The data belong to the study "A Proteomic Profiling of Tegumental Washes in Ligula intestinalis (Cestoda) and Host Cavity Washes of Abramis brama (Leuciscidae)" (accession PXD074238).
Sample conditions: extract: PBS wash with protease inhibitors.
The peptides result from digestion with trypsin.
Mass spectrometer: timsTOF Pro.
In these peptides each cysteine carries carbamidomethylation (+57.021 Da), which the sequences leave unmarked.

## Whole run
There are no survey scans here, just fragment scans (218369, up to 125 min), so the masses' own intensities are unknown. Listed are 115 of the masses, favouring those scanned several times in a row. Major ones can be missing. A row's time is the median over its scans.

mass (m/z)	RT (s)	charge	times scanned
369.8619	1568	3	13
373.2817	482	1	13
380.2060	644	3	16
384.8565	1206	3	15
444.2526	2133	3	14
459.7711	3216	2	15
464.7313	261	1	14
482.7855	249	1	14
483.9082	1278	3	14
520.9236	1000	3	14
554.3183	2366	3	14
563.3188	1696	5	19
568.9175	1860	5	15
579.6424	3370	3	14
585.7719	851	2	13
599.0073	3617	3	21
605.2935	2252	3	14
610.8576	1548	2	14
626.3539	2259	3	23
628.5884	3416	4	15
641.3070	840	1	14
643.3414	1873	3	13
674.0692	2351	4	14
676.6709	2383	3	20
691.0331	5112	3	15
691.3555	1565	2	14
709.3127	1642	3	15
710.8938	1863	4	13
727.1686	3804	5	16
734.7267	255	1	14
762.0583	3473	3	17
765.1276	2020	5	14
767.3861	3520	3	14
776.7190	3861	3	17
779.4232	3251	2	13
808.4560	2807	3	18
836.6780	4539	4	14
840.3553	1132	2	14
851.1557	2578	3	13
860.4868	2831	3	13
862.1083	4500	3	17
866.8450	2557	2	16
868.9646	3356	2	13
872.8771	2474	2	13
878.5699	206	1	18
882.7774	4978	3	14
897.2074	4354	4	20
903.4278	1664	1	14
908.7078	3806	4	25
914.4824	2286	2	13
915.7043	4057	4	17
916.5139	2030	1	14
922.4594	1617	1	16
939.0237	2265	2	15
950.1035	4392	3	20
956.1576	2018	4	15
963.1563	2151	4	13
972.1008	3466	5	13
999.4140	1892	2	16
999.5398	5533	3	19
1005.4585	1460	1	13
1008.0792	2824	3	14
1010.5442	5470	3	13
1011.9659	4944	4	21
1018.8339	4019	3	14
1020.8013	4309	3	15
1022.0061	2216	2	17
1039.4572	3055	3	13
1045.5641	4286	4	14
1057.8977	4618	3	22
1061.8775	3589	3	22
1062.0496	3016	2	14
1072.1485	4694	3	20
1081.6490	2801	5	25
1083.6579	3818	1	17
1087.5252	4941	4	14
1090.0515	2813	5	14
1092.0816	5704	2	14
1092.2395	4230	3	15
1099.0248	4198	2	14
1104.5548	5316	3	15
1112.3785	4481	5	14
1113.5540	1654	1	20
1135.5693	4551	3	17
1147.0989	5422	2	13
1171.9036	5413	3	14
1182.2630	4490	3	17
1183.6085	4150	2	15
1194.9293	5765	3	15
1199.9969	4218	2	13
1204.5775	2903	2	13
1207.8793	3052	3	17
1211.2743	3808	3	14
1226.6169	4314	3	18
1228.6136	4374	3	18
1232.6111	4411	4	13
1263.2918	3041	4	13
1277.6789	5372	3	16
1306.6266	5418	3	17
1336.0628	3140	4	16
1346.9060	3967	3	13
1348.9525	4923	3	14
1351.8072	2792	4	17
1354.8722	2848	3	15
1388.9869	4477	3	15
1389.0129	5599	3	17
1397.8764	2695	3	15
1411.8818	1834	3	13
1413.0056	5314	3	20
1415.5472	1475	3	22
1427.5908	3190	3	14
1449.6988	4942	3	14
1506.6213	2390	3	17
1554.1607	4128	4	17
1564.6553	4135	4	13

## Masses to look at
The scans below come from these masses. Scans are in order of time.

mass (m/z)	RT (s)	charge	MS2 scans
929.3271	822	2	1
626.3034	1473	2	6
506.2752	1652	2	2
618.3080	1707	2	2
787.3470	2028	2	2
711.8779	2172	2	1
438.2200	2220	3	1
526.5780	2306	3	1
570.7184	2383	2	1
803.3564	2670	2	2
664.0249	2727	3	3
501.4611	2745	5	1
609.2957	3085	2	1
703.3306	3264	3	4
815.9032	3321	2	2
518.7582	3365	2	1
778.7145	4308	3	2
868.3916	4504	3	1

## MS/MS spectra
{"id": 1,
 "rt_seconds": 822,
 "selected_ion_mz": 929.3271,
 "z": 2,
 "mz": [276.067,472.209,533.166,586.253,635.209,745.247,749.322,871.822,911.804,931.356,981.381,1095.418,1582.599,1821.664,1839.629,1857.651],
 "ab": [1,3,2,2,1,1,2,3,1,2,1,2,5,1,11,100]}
Matched peaks: y12+ (1582.60), y3+ (472.21), y13++ (871.82), y4+ (586.25), y5+ (749.32), y8+ (1095.42), b4+ (533.17), b6-H2O+ (745.25), b2+ (276.07)
Peptide call: DCEQTEDACYNCHR
Match confidence: 0.90

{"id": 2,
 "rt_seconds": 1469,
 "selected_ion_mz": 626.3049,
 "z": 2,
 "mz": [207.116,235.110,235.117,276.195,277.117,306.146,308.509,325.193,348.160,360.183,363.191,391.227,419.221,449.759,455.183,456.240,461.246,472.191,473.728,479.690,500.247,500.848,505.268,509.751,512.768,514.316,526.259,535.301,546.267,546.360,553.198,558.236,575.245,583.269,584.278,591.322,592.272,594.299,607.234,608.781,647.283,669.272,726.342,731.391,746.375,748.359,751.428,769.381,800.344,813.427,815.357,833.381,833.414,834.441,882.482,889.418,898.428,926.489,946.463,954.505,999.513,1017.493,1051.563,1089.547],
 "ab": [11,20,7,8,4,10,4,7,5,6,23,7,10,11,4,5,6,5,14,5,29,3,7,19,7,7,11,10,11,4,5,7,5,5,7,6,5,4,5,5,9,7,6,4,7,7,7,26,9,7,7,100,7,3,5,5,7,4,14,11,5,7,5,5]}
Matched peaks: y7+ (833.38), y4+ (500.25), y7-CH4SO+ (769.38), y3+ (363.19), b2+ (235.11), y8+ (946.46), y8++ (473.73), a2+ (207.12), b3+ (306.15), b4+ (419.22), y5+ (647.28), y7-H2O+ (815.36), y9+ (1017.49), b8+ (889.42)
Peptide call: YAALSVM(+15.99)HSEK
Match confidence: 0.99

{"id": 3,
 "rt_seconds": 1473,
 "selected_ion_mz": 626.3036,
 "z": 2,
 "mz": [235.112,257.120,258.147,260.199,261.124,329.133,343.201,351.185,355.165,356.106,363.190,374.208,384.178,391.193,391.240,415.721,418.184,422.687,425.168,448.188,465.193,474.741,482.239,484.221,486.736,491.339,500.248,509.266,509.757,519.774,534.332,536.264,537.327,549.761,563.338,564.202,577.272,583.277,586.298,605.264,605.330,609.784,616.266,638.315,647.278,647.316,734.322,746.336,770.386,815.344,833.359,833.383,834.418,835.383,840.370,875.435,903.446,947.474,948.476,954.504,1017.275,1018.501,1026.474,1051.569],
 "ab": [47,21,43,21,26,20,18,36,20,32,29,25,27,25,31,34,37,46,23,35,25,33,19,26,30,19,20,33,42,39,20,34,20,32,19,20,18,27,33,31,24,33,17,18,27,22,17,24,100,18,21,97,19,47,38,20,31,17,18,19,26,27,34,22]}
The same precursor as scan 2 and at about the same time. The peaks in common include that scan's b2+, y3+, y4+, y5+ and y7+.
Matched peaks: y7+ (833.38), b2+ (235.11), y2-H2O+ (258.15), y10-NH3++ (536.26), y3+ (363.19), y5+ (647.28), b6+ (605.33), y6+ (746.34), y4+ (500.25), y4-H2O+ (482.24)
Peptide call: YAALSVM(+15.99)HSEK
Match confidence: 0.99

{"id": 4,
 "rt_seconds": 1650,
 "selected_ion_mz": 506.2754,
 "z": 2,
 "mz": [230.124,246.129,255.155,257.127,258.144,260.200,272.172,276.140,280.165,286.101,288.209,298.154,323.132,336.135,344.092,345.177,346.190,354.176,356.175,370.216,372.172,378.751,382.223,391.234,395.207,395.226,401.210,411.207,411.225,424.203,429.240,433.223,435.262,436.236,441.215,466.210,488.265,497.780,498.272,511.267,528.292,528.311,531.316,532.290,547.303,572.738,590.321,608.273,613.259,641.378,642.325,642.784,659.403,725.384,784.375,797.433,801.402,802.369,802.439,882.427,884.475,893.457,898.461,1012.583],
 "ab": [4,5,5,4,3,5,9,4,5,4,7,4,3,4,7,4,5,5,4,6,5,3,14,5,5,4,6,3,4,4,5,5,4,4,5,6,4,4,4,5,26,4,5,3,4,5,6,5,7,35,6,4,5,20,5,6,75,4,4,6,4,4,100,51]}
Matched peaks: y7+ (898.46), y6+ (801.40), y5+ (641.38), y4+ (528.29), y3-H2O+ (382.22), y2+ (272.17), y6++ (401.21), y4-NH3+ (511.27), y6-NH3+ (784.38), y7-NH3++ (441.22), internal QQ (257.13)
Peptide call: IPCIQQPR
Match confidence: 0.98

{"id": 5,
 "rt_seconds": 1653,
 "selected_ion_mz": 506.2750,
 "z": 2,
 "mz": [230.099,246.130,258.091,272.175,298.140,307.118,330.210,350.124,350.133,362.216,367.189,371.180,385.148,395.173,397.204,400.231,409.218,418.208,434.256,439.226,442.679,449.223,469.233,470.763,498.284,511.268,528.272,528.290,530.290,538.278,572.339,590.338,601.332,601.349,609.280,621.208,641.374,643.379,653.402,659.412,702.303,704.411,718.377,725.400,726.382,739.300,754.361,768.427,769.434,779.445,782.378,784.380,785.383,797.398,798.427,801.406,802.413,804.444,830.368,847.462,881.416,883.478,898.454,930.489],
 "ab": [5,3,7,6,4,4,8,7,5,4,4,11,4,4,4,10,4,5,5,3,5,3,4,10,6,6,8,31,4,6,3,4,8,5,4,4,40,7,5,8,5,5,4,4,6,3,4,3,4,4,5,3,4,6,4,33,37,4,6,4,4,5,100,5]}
Same precursor as scan 4 and at about the same time. Recurring here: scan 4's y2+, y4+, y5+, y6+ and y7+.
Matched peaks: y7+ (898.45), y5+ (641.37), y6+ (801.41), y4+ (528.29), b3+ (371.18), y3+ (400.23), internal PC (258.09), y2+ (272.18), y4-NH3+ (511.27), y6-NH3+ (784.38)
Peptide call: IPCIQQPR
Match confidence: 0.99

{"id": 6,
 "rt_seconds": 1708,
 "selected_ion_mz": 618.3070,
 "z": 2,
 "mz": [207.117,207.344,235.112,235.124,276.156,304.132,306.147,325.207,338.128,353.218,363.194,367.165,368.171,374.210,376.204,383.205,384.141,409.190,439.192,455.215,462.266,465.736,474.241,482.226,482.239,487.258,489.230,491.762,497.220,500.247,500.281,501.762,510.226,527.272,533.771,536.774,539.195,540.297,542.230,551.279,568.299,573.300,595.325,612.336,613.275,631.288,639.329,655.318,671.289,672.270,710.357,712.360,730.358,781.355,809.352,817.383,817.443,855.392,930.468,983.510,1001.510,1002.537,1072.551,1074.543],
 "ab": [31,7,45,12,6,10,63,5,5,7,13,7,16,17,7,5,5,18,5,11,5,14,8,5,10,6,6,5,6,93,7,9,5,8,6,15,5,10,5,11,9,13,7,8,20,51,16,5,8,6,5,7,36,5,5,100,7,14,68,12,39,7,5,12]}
Compared with scan 3, the neutral mass is about 15.99 Da lighter. Shared peaks include that scan's b2+, y3+ and y4+. Moved by the same mass: that scan's y5+ to 631.29, y6+ to 730.36, y7+ to 817.38.
Matched peaks: y7+ (817.38), y4+ (500.25), y8+ (930.47), b3+ (306.15), y5+ (631.29), b2+ (235.11), y9+ (1001.51), y6+ (730.36), a2+ (207.12), y5-H2O+ (613.28), y7++ (409.19), y10++ (536.77), y8++ (465.74), y3+ (363.19), y9-H2O+ (983.51), y4-H2O+ (482.24), y2+ (276.16), y10+ (1072.55)
Peptide call: YAALSVMHSEK
Match confidence: 0.99

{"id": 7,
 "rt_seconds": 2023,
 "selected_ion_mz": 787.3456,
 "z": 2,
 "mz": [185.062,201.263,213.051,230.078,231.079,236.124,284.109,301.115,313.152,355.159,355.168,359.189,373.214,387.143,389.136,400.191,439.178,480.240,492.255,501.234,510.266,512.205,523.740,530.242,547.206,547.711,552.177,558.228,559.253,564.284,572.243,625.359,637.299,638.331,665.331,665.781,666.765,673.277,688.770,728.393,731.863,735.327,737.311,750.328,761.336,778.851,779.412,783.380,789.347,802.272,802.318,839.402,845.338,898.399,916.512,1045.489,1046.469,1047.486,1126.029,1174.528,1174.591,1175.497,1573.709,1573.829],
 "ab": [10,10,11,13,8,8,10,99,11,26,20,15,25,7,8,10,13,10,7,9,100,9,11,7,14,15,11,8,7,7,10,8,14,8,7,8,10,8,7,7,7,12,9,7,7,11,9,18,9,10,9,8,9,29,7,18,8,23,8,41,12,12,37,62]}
Matched peaks: y4+ (510.27), b3+ (301.12), y9+ (1174.53), y7+ (898.40), y3+ (373.21), y6+ (783.38), y8+ (1045.49), y10++ (637.30), b2+ (230.08), b2-NH3+ (213.05), prec-NH3++ (778.85), internal EFDC (552.18), b5-NH3+ (512.21), y4-H2O+ (492.26)
Peptide call: DNAVEFDCIHPEK
Match confidence: 0.99

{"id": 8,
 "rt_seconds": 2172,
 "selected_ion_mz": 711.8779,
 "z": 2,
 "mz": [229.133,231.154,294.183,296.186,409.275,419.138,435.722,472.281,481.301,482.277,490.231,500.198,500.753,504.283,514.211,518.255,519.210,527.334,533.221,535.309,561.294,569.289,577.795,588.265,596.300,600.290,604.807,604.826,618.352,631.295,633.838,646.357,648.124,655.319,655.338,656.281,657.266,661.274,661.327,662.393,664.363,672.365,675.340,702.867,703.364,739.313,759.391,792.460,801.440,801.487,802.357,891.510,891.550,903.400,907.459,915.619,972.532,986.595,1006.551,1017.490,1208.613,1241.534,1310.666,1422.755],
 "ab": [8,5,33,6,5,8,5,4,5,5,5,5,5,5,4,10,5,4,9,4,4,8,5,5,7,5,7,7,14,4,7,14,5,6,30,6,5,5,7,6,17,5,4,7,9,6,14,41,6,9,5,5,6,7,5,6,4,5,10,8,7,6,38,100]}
Matched peaks: y6+ (792.46), y2+ (294.18), y11++ (655.34), y5+ (664.36), b7+ (759.39), y5-H2O+ (646.36), y8+ (1006.55), prec-NH3++ (703.36), internal TSDD (419.14), y10-NH3++ (596.30), y10+ (1208.61), y10++ (604.81), prec-H2O++ (702.87), b8-H2O++ (435.72), y9++ (561.29), b6+ (631.30), b5-H2O+ (514.21)
Peptide call: LTSDDVKEQIFK
Match confidence: 0.99

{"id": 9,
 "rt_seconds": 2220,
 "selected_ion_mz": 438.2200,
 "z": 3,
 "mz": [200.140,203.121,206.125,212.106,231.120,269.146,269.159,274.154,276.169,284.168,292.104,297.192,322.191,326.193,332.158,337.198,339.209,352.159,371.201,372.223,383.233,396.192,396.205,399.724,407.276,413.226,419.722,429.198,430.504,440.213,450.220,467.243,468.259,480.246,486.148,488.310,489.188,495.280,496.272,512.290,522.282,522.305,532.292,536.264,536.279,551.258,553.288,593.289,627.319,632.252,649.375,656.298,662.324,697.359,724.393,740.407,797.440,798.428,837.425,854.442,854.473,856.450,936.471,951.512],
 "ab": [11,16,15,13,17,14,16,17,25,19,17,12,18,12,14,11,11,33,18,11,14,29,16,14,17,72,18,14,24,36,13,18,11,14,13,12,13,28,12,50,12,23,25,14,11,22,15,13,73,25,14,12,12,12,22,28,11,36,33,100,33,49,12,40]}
Matched peaks: y8+ (854.44), y5+ (627.32), y3+ (413.23), y4+ (512.29), y9+ (951.51), internal PGGID (440.21), y8-NH3+ (837.43), y6+ (740.41), y2+ (276.17), y9-H2O++ (467.24), b2+ (231.12), y3-NH3+ (396.21), a2+ (203.12), internal PGG (212.11), y7+ (797.44)
Peptide call: MVMPGGIDVHTR
Match confidence: 0.99

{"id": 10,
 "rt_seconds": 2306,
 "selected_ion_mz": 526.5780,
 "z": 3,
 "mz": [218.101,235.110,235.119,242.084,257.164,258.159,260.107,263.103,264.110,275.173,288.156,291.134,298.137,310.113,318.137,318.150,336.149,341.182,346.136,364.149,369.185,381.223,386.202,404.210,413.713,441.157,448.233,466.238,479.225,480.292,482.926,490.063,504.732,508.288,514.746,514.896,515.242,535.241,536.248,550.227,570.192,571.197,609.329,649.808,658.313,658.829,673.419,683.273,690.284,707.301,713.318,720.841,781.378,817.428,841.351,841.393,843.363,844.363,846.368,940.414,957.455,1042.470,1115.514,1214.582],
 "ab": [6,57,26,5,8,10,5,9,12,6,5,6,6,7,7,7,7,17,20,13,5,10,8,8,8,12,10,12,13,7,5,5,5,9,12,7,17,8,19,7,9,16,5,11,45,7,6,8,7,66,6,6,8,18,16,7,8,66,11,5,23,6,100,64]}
Matched peaks: y10+ (1115.51), y6+ (707.30), y7+ (844.36), y11+ (1214.58), a2+ (235.11), y12++ (658.31), y8+ (957.46), b3-H2O+ (346.14), b3+ (364.15), y8++ (479.23), internal HGDM (441.16), y9++ (514.75), y12-NH3++ (649.81), b2+ (263.10), y3-H2O+ (386.20), y3+ (404.21), internal HGD (310.11), a3+ (336.15), y6-NH3+ (690.28), y2+ (275.17), y8-NH3+ (940.41), internal TVS (288.16)
Peptide call: DFTVSALHGDMEQK
Match confidence: 0.99

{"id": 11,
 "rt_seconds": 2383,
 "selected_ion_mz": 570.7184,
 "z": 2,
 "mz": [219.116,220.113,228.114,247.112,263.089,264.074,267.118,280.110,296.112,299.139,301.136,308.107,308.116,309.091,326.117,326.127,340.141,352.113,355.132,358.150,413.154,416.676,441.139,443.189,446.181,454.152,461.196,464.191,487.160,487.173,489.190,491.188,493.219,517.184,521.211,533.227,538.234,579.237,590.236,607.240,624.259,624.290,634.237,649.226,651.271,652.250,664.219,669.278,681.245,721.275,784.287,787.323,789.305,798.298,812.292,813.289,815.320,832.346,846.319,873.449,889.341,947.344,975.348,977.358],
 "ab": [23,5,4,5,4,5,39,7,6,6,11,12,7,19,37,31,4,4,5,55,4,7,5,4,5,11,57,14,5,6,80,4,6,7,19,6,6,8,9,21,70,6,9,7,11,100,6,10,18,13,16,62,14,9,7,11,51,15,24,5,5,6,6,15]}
Matched peaks: b5+ (652.25), b4+ (489.19), a5+ (624.26), a6+ (787.32), a4+ (461.20), internal GHY (358.15), b6+ (815.32), a2+ (267.12), y2+ (326.12), internal MGH (326.13), y6+ (846.32), internal GHYY (521.21), y7+ (977.36), internal HYY (464.19), y5+ (789.31), y2-H2O+ (308.11), b5-H2O+ (634.24), b7+ (975.35), internal YYC (487.16)
Peptide call: YMGHYYCF
Match confidence: 0.99

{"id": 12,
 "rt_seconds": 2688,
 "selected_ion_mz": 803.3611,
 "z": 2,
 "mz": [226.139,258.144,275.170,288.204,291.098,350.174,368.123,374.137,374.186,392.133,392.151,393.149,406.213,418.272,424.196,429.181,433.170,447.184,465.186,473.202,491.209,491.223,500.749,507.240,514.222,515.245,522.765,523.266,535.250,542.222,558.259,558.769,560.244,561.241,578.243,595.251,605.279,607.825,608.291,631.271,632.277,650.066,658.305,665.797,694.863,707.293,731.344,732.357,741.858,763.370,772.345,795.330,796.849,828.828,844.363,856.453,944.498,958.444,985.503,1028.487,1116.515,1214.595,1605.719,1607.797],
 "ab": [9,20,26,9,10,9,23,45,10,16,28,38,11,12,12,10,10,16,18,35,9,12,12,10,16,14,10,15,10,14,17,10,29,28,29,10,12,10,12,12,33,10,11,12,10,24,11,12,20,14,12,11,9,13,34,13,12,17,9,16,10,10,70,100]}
Compared with scan 10, this peptide measures about 28.00 Da heavier. Shared peaks include scan 10's y2+, y6+, y7+ and y11+. Shifted by that mass: that scan's b2+ to 291.10, b3+ to 392.15.
Matched peaks: prec+ (1605.72), b3-H2O+ (374.14), b4-H2O+ (473.20), y7+ (844.36), y5-H2O+ (632.28), b5+ (578.24), b5-H2O+ (560.24), b3+ (392.15), y2+ (275.17), y6+ (707.29), y2-NH3+ (258.14), y10++ (558.26), y9+ (1028.49), b6-H2O+ (631.27), y4+ (535.25), y11+ (1214.60), b2+ (291.10), b4+ (491.21)
Peptide call: (+27.99)-DFTVSALHGDMEQK
Match confidence: 0.90

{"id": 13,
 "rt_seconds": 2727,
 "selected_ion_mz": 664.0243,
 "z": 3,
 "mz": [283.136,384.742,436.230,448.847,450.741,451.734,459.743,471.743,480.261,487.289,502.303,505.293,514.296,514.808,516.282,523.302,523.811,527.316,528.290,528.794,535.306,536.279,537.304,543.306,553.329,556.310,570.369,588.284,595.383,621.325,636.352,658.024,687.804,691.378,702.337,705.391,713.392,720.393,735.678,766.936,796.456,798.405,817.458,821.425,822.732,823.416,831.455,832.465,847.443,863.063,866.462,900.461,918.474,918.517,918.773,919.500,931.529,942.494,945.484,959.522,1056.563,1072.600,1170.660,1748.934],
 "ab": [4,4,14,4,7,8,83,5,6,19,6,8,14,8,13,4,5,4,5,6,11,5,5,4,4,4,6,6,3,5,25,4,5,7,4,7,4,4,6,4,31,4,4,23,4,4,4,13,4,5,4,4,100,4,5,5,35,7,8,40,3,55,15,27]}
Matched peaks: y8+ (918.47), y8++ (459.74), b9+ (1072.60), b8+ (959.52), a8+ (931.53), b7+ (796.46), y15+ (1748.93), y5+ (636.35), y7+ (821.43), internal PIYI (487.29), y3+ (436.23), y9++ (516.28), y4+ (535.31), y8-H2O++ (450.74), b8-NH3+ (942.49), b8++ (480.26), b9-NH3++ M+1 (528.79), internal KPIY (502.30), b8-NH3++ (471.74), b9-NH3++ (528.29), prec-H2O+++ (658.02), y8-H2O+ (900.46), y13++ (766.94), y15-NH3++ (866.46)
Peptide call: IQTDKPIYIPGQTVNFR
Match confidence: 0.99

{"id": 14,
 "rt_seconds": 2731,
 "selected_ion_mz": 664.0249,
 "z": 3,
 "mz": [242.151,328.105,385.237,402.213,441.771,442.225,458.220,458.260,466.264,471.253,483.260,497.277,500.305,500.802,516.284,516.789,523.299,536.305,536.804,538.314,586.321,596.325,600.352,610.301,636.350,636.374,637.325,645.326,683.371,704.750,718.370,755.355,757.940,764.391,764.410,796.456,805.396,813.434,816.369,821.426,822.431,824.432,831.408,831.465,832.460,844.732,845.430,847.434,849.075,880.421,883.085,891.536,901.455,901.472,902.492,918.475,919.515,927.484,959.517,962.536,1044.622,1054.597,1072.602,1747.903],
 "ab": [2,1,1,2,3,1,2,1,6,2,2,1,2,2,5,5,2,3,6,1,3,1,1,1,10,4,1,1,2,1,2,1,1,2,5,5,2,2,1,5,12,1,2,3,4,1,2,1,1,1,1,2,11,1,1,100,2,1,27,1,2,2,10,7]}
Same precursor as scan 13 and at about the same time. The peaks in common include that scan's b7+, b8+, b9+, y5+, y7+, y8+ and y9++.
Matched peaks: y8+ (918.48), b8+ (959.52), y8-NH3+ (901.46), b9+ (1072.60), y5+ (636.35), b9++ (536.80), y6+ (764.41), y9++ M+1 (516.79), y7+ (821.43), y9++ (516.28), b7+ (796.46), b5+ (586.32), b4+ (458.22), b2+ (242.15), b6+ (683.37), y7-H2O++ (402.21), b8-H2O++ (471.25), b9-H2O+ (1054.60)
Peptide call: IQTDKPIYIPGQTVNFR
Match confidence: 0.99

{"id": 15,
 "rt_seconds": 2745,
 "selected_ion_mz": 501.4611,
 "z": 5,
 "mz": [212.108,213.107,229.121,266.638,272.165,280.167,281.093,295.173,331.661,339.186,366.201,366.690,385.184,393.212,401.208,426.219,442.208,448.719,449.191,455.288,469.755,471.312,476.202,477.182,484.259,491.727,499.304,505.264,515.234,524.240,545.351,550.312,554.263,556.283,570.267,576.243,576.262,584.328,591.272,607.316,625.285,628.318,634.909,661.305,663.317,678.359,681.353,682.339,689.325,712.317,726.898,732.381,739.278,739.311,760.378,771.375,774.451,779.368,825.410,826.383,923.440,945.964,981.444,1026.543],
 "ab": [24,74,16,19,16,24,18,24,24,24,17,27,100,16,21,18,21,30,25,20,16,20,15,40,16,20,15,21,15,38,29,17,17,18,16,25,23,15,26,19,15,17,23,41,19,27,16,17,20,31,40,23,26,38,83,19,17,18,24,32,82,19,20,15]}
Matched peaks: y4+ (385.18), b7+ (760.38), b8+ (923.44), b6+ (661.31), internal SDHH (477.18), b5+ (524.24), y8+ (826.38), y7-NH3+ (712.32), a7+ (732.38), internal VYLE (505.26), b3+ (272.17), y5+ (484.26)
Peptide call: ALSDHHVYLEGTLLKPNMVTAGH
Match confidence: 0.85

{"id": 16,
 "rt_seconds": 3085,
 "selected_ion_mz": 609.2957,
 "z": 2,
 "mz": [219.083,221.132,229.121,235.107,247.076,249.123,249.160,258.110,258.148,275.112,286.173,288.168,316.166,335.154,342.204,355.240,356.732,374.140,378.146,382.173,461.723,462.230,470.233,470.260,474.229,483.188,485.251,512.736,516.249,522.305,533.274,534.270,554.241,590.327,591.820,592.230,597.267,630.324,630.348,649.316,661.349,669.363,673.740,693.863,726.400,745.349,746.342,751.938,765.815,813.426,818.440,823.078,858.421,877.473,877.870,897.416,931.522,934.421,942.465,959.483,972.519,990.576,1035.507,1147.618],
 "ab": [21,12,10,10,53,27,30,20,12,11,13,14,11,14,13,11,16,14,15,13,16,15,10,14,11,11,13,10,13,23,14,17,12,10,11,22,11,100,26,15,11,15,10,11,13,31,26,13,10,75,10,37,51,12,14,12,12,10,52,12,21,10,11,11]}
Matched peaks: y5+ (630.32), b2+ (247.08), y7+ (858.42), y6+ (745.35), a2+ (219.08), y3+ (462.23), y4+ (533.27), internal LLD (342.20), y4-NH3+ (516.25), y2-H2O+ (258.15)
Peptide call: DMLLDPAWEK
Match confidence: 0.99

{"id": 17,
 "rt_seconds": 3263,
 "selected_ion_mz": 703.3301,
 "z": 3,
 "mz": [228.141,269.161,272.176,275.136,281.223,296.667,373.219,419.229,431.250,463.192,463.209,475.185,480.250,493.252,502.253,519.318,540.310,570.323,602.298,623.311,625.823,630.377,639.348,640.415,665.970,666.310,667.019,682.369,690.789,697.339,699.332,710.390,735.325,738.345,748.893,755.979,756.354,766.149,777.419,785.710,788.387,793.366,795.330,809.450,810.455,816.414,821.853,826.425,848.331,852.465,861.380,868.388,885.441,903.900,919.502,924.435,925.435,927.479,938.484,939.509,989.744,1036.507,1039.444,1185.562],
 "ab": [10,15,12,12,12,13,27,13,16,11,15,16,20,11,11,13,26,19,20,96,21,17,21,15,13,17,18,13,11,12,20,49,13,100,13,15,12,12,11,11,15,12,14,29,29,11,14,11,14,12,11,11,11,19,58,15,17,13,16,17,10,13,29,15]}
Matched peaks: y6+ (738.35), y5+ (623.31), b6+ (710.39), b7+ M+1 (810.46), b7+ (809.45), y8+ (1039.44), y3+ (373.22), b5+ (639.35), y7+ M+1 (925.44), internal VEMD (475.19), b8+ (938.48), y7+ (924.44), y12++ (735.33), internal YIAA (419.23), b2-NH3+ (275.14), prec-H2O+++ (697.34), b14++ (868.39), y11-H2O++ (690.79)
Peptide call: KYYIAAVEMDWDYSPTR
Match confidence: 0.99

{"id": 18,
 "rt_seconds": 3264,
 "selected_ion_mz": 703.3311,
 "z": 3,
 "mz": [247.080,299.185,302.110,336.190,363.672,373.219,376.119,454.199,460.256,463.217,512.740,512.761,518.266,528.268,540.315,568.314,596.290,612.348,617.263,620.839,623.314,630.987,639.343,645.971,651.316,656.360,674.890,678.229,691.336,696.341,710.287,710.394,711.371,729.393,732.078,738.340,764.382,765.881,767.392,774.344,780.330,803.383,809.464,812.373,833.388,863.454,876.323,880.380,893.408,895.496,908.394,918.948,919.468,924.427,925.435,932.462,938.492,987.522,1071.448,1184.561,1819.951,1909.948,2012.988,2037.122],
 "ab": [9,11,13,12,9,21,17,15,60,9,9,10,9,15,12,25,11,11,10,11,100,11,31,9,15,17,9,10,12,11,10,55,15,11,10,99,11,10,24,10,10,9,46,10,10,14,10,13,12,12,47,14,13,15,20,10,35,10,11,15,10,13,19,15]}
The same precursor as scan 17 and at about the same time. The peaks in common include scan 17's b5+, b6+, b7+, b8+, y3+, y5+, y6+ and y7+.
Matched peaks: y5+ (623.31), y6+ (738.34), y4+ (460.26), b6+ (710.39), b15-NH3++ (908.39), b7+ (809.46), b8+ (938.49), b5+ (639.34), b4+ (568.31), y3+ (373.22), internal EMD (376.12), b10+ (1184.56), y7+ (924.43), y7-NH3++ (454.20), a4+ (540.32)
Peptide call: KYYIAAVEMDWDYSPTR
Match confidence: 0.99

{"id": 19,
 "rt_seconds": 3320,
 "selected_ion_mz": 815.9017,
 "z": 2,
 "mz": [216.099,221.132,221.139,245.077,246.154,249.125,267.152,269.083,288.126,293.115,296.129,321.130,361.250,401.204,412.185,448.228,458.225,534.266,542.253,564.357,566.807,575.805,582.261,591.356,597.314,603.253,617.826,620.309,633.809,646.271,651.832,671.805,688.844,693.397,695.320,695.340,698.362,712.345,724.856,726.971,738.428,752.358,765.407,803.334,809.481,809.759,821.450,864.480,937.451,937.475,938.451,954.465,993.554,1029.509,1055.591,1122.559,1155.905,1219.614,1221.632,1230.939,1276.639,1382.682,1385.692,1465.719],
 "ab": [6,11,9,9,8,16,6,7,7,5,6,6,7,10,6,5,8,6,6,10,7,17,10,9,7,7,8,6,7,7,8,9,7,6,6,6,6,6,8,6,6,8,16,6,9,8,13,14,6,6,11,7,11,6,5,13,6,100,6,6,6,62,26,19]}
Matched peaks: y11+ (1219.61), y12+ (1382.68), y7+ (765.41), b2+ (249.13), y8+ (864.48), y10+ (1122.56), a2+ (221.13), y5+ (591.36), y3+ (361.25), b3+ (412.19)
Peptide call: TFYPEEVSSMVLTK
Match confidence: 0.85

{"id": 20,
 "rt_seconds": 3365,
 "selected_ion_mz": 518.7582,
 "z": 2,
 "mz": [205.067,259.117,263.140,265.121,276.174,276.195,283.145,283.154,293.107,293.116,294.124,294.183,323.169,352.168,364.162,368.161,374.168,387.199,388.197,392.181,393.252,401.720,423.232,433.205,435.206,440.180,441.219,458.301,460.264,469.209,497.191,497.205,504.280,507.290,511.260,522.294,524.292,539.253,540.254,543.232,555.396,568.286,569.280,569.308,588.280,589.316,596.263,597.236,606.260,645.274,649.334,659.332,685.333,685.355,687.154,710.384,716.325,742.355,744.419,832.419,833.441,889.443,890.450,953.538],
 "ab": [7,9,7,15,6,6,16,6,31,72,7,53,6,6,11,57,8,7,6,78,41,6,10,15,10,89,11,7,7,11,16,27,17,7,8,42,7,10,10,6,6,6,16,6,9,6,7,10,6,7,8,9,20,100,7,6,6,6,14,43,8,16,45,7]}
Matched peaks: y5+ (685.36), internal FYE (440.18), internal YEV (392.18), internal GFY (368.16), y2+ (294.18), y6+ (832.42), y4+ (522.29), y3+ (393.25), internal GFYE (497.21), y4-H2O+ (504.28), y7+ (889.44), internal FYEV (539.25), y2-H2O+ (276.17), b3+ (352.17)
Peptide call: FGFYEVFK
Match confidence: 0.95

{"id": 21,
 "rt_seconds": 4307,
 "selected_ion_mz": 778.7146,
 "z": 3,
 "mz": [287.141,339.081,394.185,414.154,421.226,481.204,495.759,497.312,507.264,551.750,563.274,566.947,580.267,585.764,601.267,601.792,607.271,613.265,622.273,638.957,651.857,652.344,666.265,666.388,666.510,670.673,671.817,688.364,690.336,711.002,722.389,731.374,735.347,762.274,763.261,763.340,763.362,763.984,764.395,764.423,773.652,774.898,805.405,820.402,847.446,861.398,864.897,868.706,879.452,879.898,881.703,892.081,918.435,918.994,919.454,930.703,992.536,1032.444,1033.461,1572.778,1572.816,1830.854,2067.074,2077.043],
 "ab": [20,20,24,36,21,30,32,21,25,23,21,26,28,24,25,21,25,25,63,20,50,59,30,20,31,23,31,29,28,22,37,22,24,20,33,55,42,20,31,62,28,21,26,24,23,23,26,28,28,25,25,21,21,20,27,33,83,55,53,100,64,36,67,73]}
Matched peaks: y8+ (992.54), y20+ (2077.04), b13++ (622.27), y6+ (764.42), b10+ (1032.44), y12++ (651.86), b7+ (763.36), b14++ (671.82), internal PGDPGG (481.20), y7+ (879.45), b13-H2O++ (613.27), b5+ (607.27)
Peptide call: AWPDHGVPGDPGGVLDFLEEVK
Match confidence: 0.90

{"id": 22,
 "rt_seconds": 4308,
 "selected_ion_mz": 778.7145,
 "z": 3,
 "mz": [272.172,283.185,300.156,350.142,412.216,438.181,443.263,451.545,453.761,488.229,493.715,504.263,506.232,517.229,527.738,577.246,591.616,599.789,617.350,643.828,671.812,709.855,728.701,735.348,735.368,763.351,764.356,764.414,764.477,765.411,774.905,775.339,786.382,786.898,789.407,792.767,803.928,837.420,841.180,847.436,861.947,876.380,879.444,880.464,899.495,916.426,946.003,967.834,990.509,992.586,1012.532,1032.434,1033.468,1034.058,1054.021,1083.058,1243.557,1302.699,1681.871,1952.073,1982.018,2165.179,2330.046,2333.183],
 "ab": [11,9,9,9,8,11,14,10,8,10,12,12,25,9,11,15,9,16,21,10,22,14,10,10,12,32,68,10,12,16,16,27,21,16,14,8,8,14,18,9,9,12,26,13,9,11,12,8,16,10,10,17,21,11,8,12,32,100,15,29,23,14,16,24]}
The same precursor as scan 21 and at about the same time. The peaks in common include scan 21's b7+, b10+, b14++, y6+ and y7+.
Matched peaks: y12+ (1302.70), b13+ (1243.56), b7+ (763.35), y7+ (879.44), internal PDHGV (506.23), b14++ (671.81), y5+ (617.35), b10+ (1032.43), y19++ (990.51), y4+ (504.26), y6+ (764.41)
Peptide call: AWPDHGVPGDPGGVLDFLEEVK
Match confidence: 0.90

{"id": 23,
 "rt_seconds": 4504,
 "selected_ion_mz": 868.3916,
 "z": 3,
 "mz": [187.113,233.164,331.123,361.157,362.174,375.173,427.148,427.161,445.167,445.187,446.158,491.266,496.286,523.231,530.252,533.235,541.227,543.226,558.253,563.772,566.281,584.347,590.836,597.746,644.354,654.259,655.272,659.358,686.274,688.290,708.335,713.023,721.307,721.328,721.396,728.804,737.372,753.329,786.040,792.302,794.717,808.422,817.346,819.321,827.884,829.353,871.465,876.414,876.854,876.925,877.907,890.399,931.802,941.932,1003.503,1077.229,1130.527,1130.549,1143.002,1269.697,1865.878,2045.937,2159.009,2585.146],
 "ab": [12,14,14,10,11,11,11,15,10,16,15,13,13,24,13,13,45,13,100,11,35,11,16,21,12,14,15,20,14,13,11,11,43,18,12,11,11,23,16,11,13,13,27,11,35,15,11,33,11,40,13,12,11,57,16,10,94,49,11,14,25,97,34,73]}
Matched peaks: b5+ (558.25), y17+ (2045.94), y16++ (941.93), y10+ (1130.55), b5-NH3+ (541.23), b6+ (721.31), y18+ (2159.01), y15++ (876.41), y5+ (659.36), b4-H2O+ (427.16), b3+ (331.12), a5+ (530.25), b4+ (445.17)
Peptide call: DNTNLYMVMEYVPGGEMFSHLR
Match confidence: 0.90

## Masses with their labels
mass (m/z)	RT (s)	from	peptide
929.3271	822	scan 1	DCEQTEDACYNCHR
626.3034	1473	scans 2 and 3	YAALSVM(+15.99)HSEK
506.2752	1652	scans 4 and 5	IPCIQQPR
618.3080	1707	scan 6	YAALSVMHSEK
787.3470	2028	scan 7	DNAVEFDCIHPEK
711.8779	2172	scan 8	LTSDDVKEQIFK
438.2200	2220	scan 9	MVMPGGIDVHTR
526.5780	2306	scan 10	DFTVSALHGDMEQK
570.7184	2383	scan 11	YMGHYYCF
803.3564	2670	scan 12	(+27.99)-DFTVSALHGDMEQK
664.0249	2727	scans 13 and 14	IQTDKPIYIPGQTVNFR
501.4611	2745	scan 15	ALSDHHVYLEGTLLKPNMVTAGH
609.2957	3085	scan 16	DMLLDPAWEK
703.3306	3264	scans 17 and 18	KYYIAAVEMDWDYSPTR
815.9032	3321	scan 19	TFYPEEVSSMVLTK
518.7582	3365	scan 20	FGFYEVFK
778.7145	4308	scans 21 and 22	AWPDHGVPGDPGGVLDFLEEVK
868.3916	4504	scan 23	DNTNLYMVMEYVPGGEMFSHLR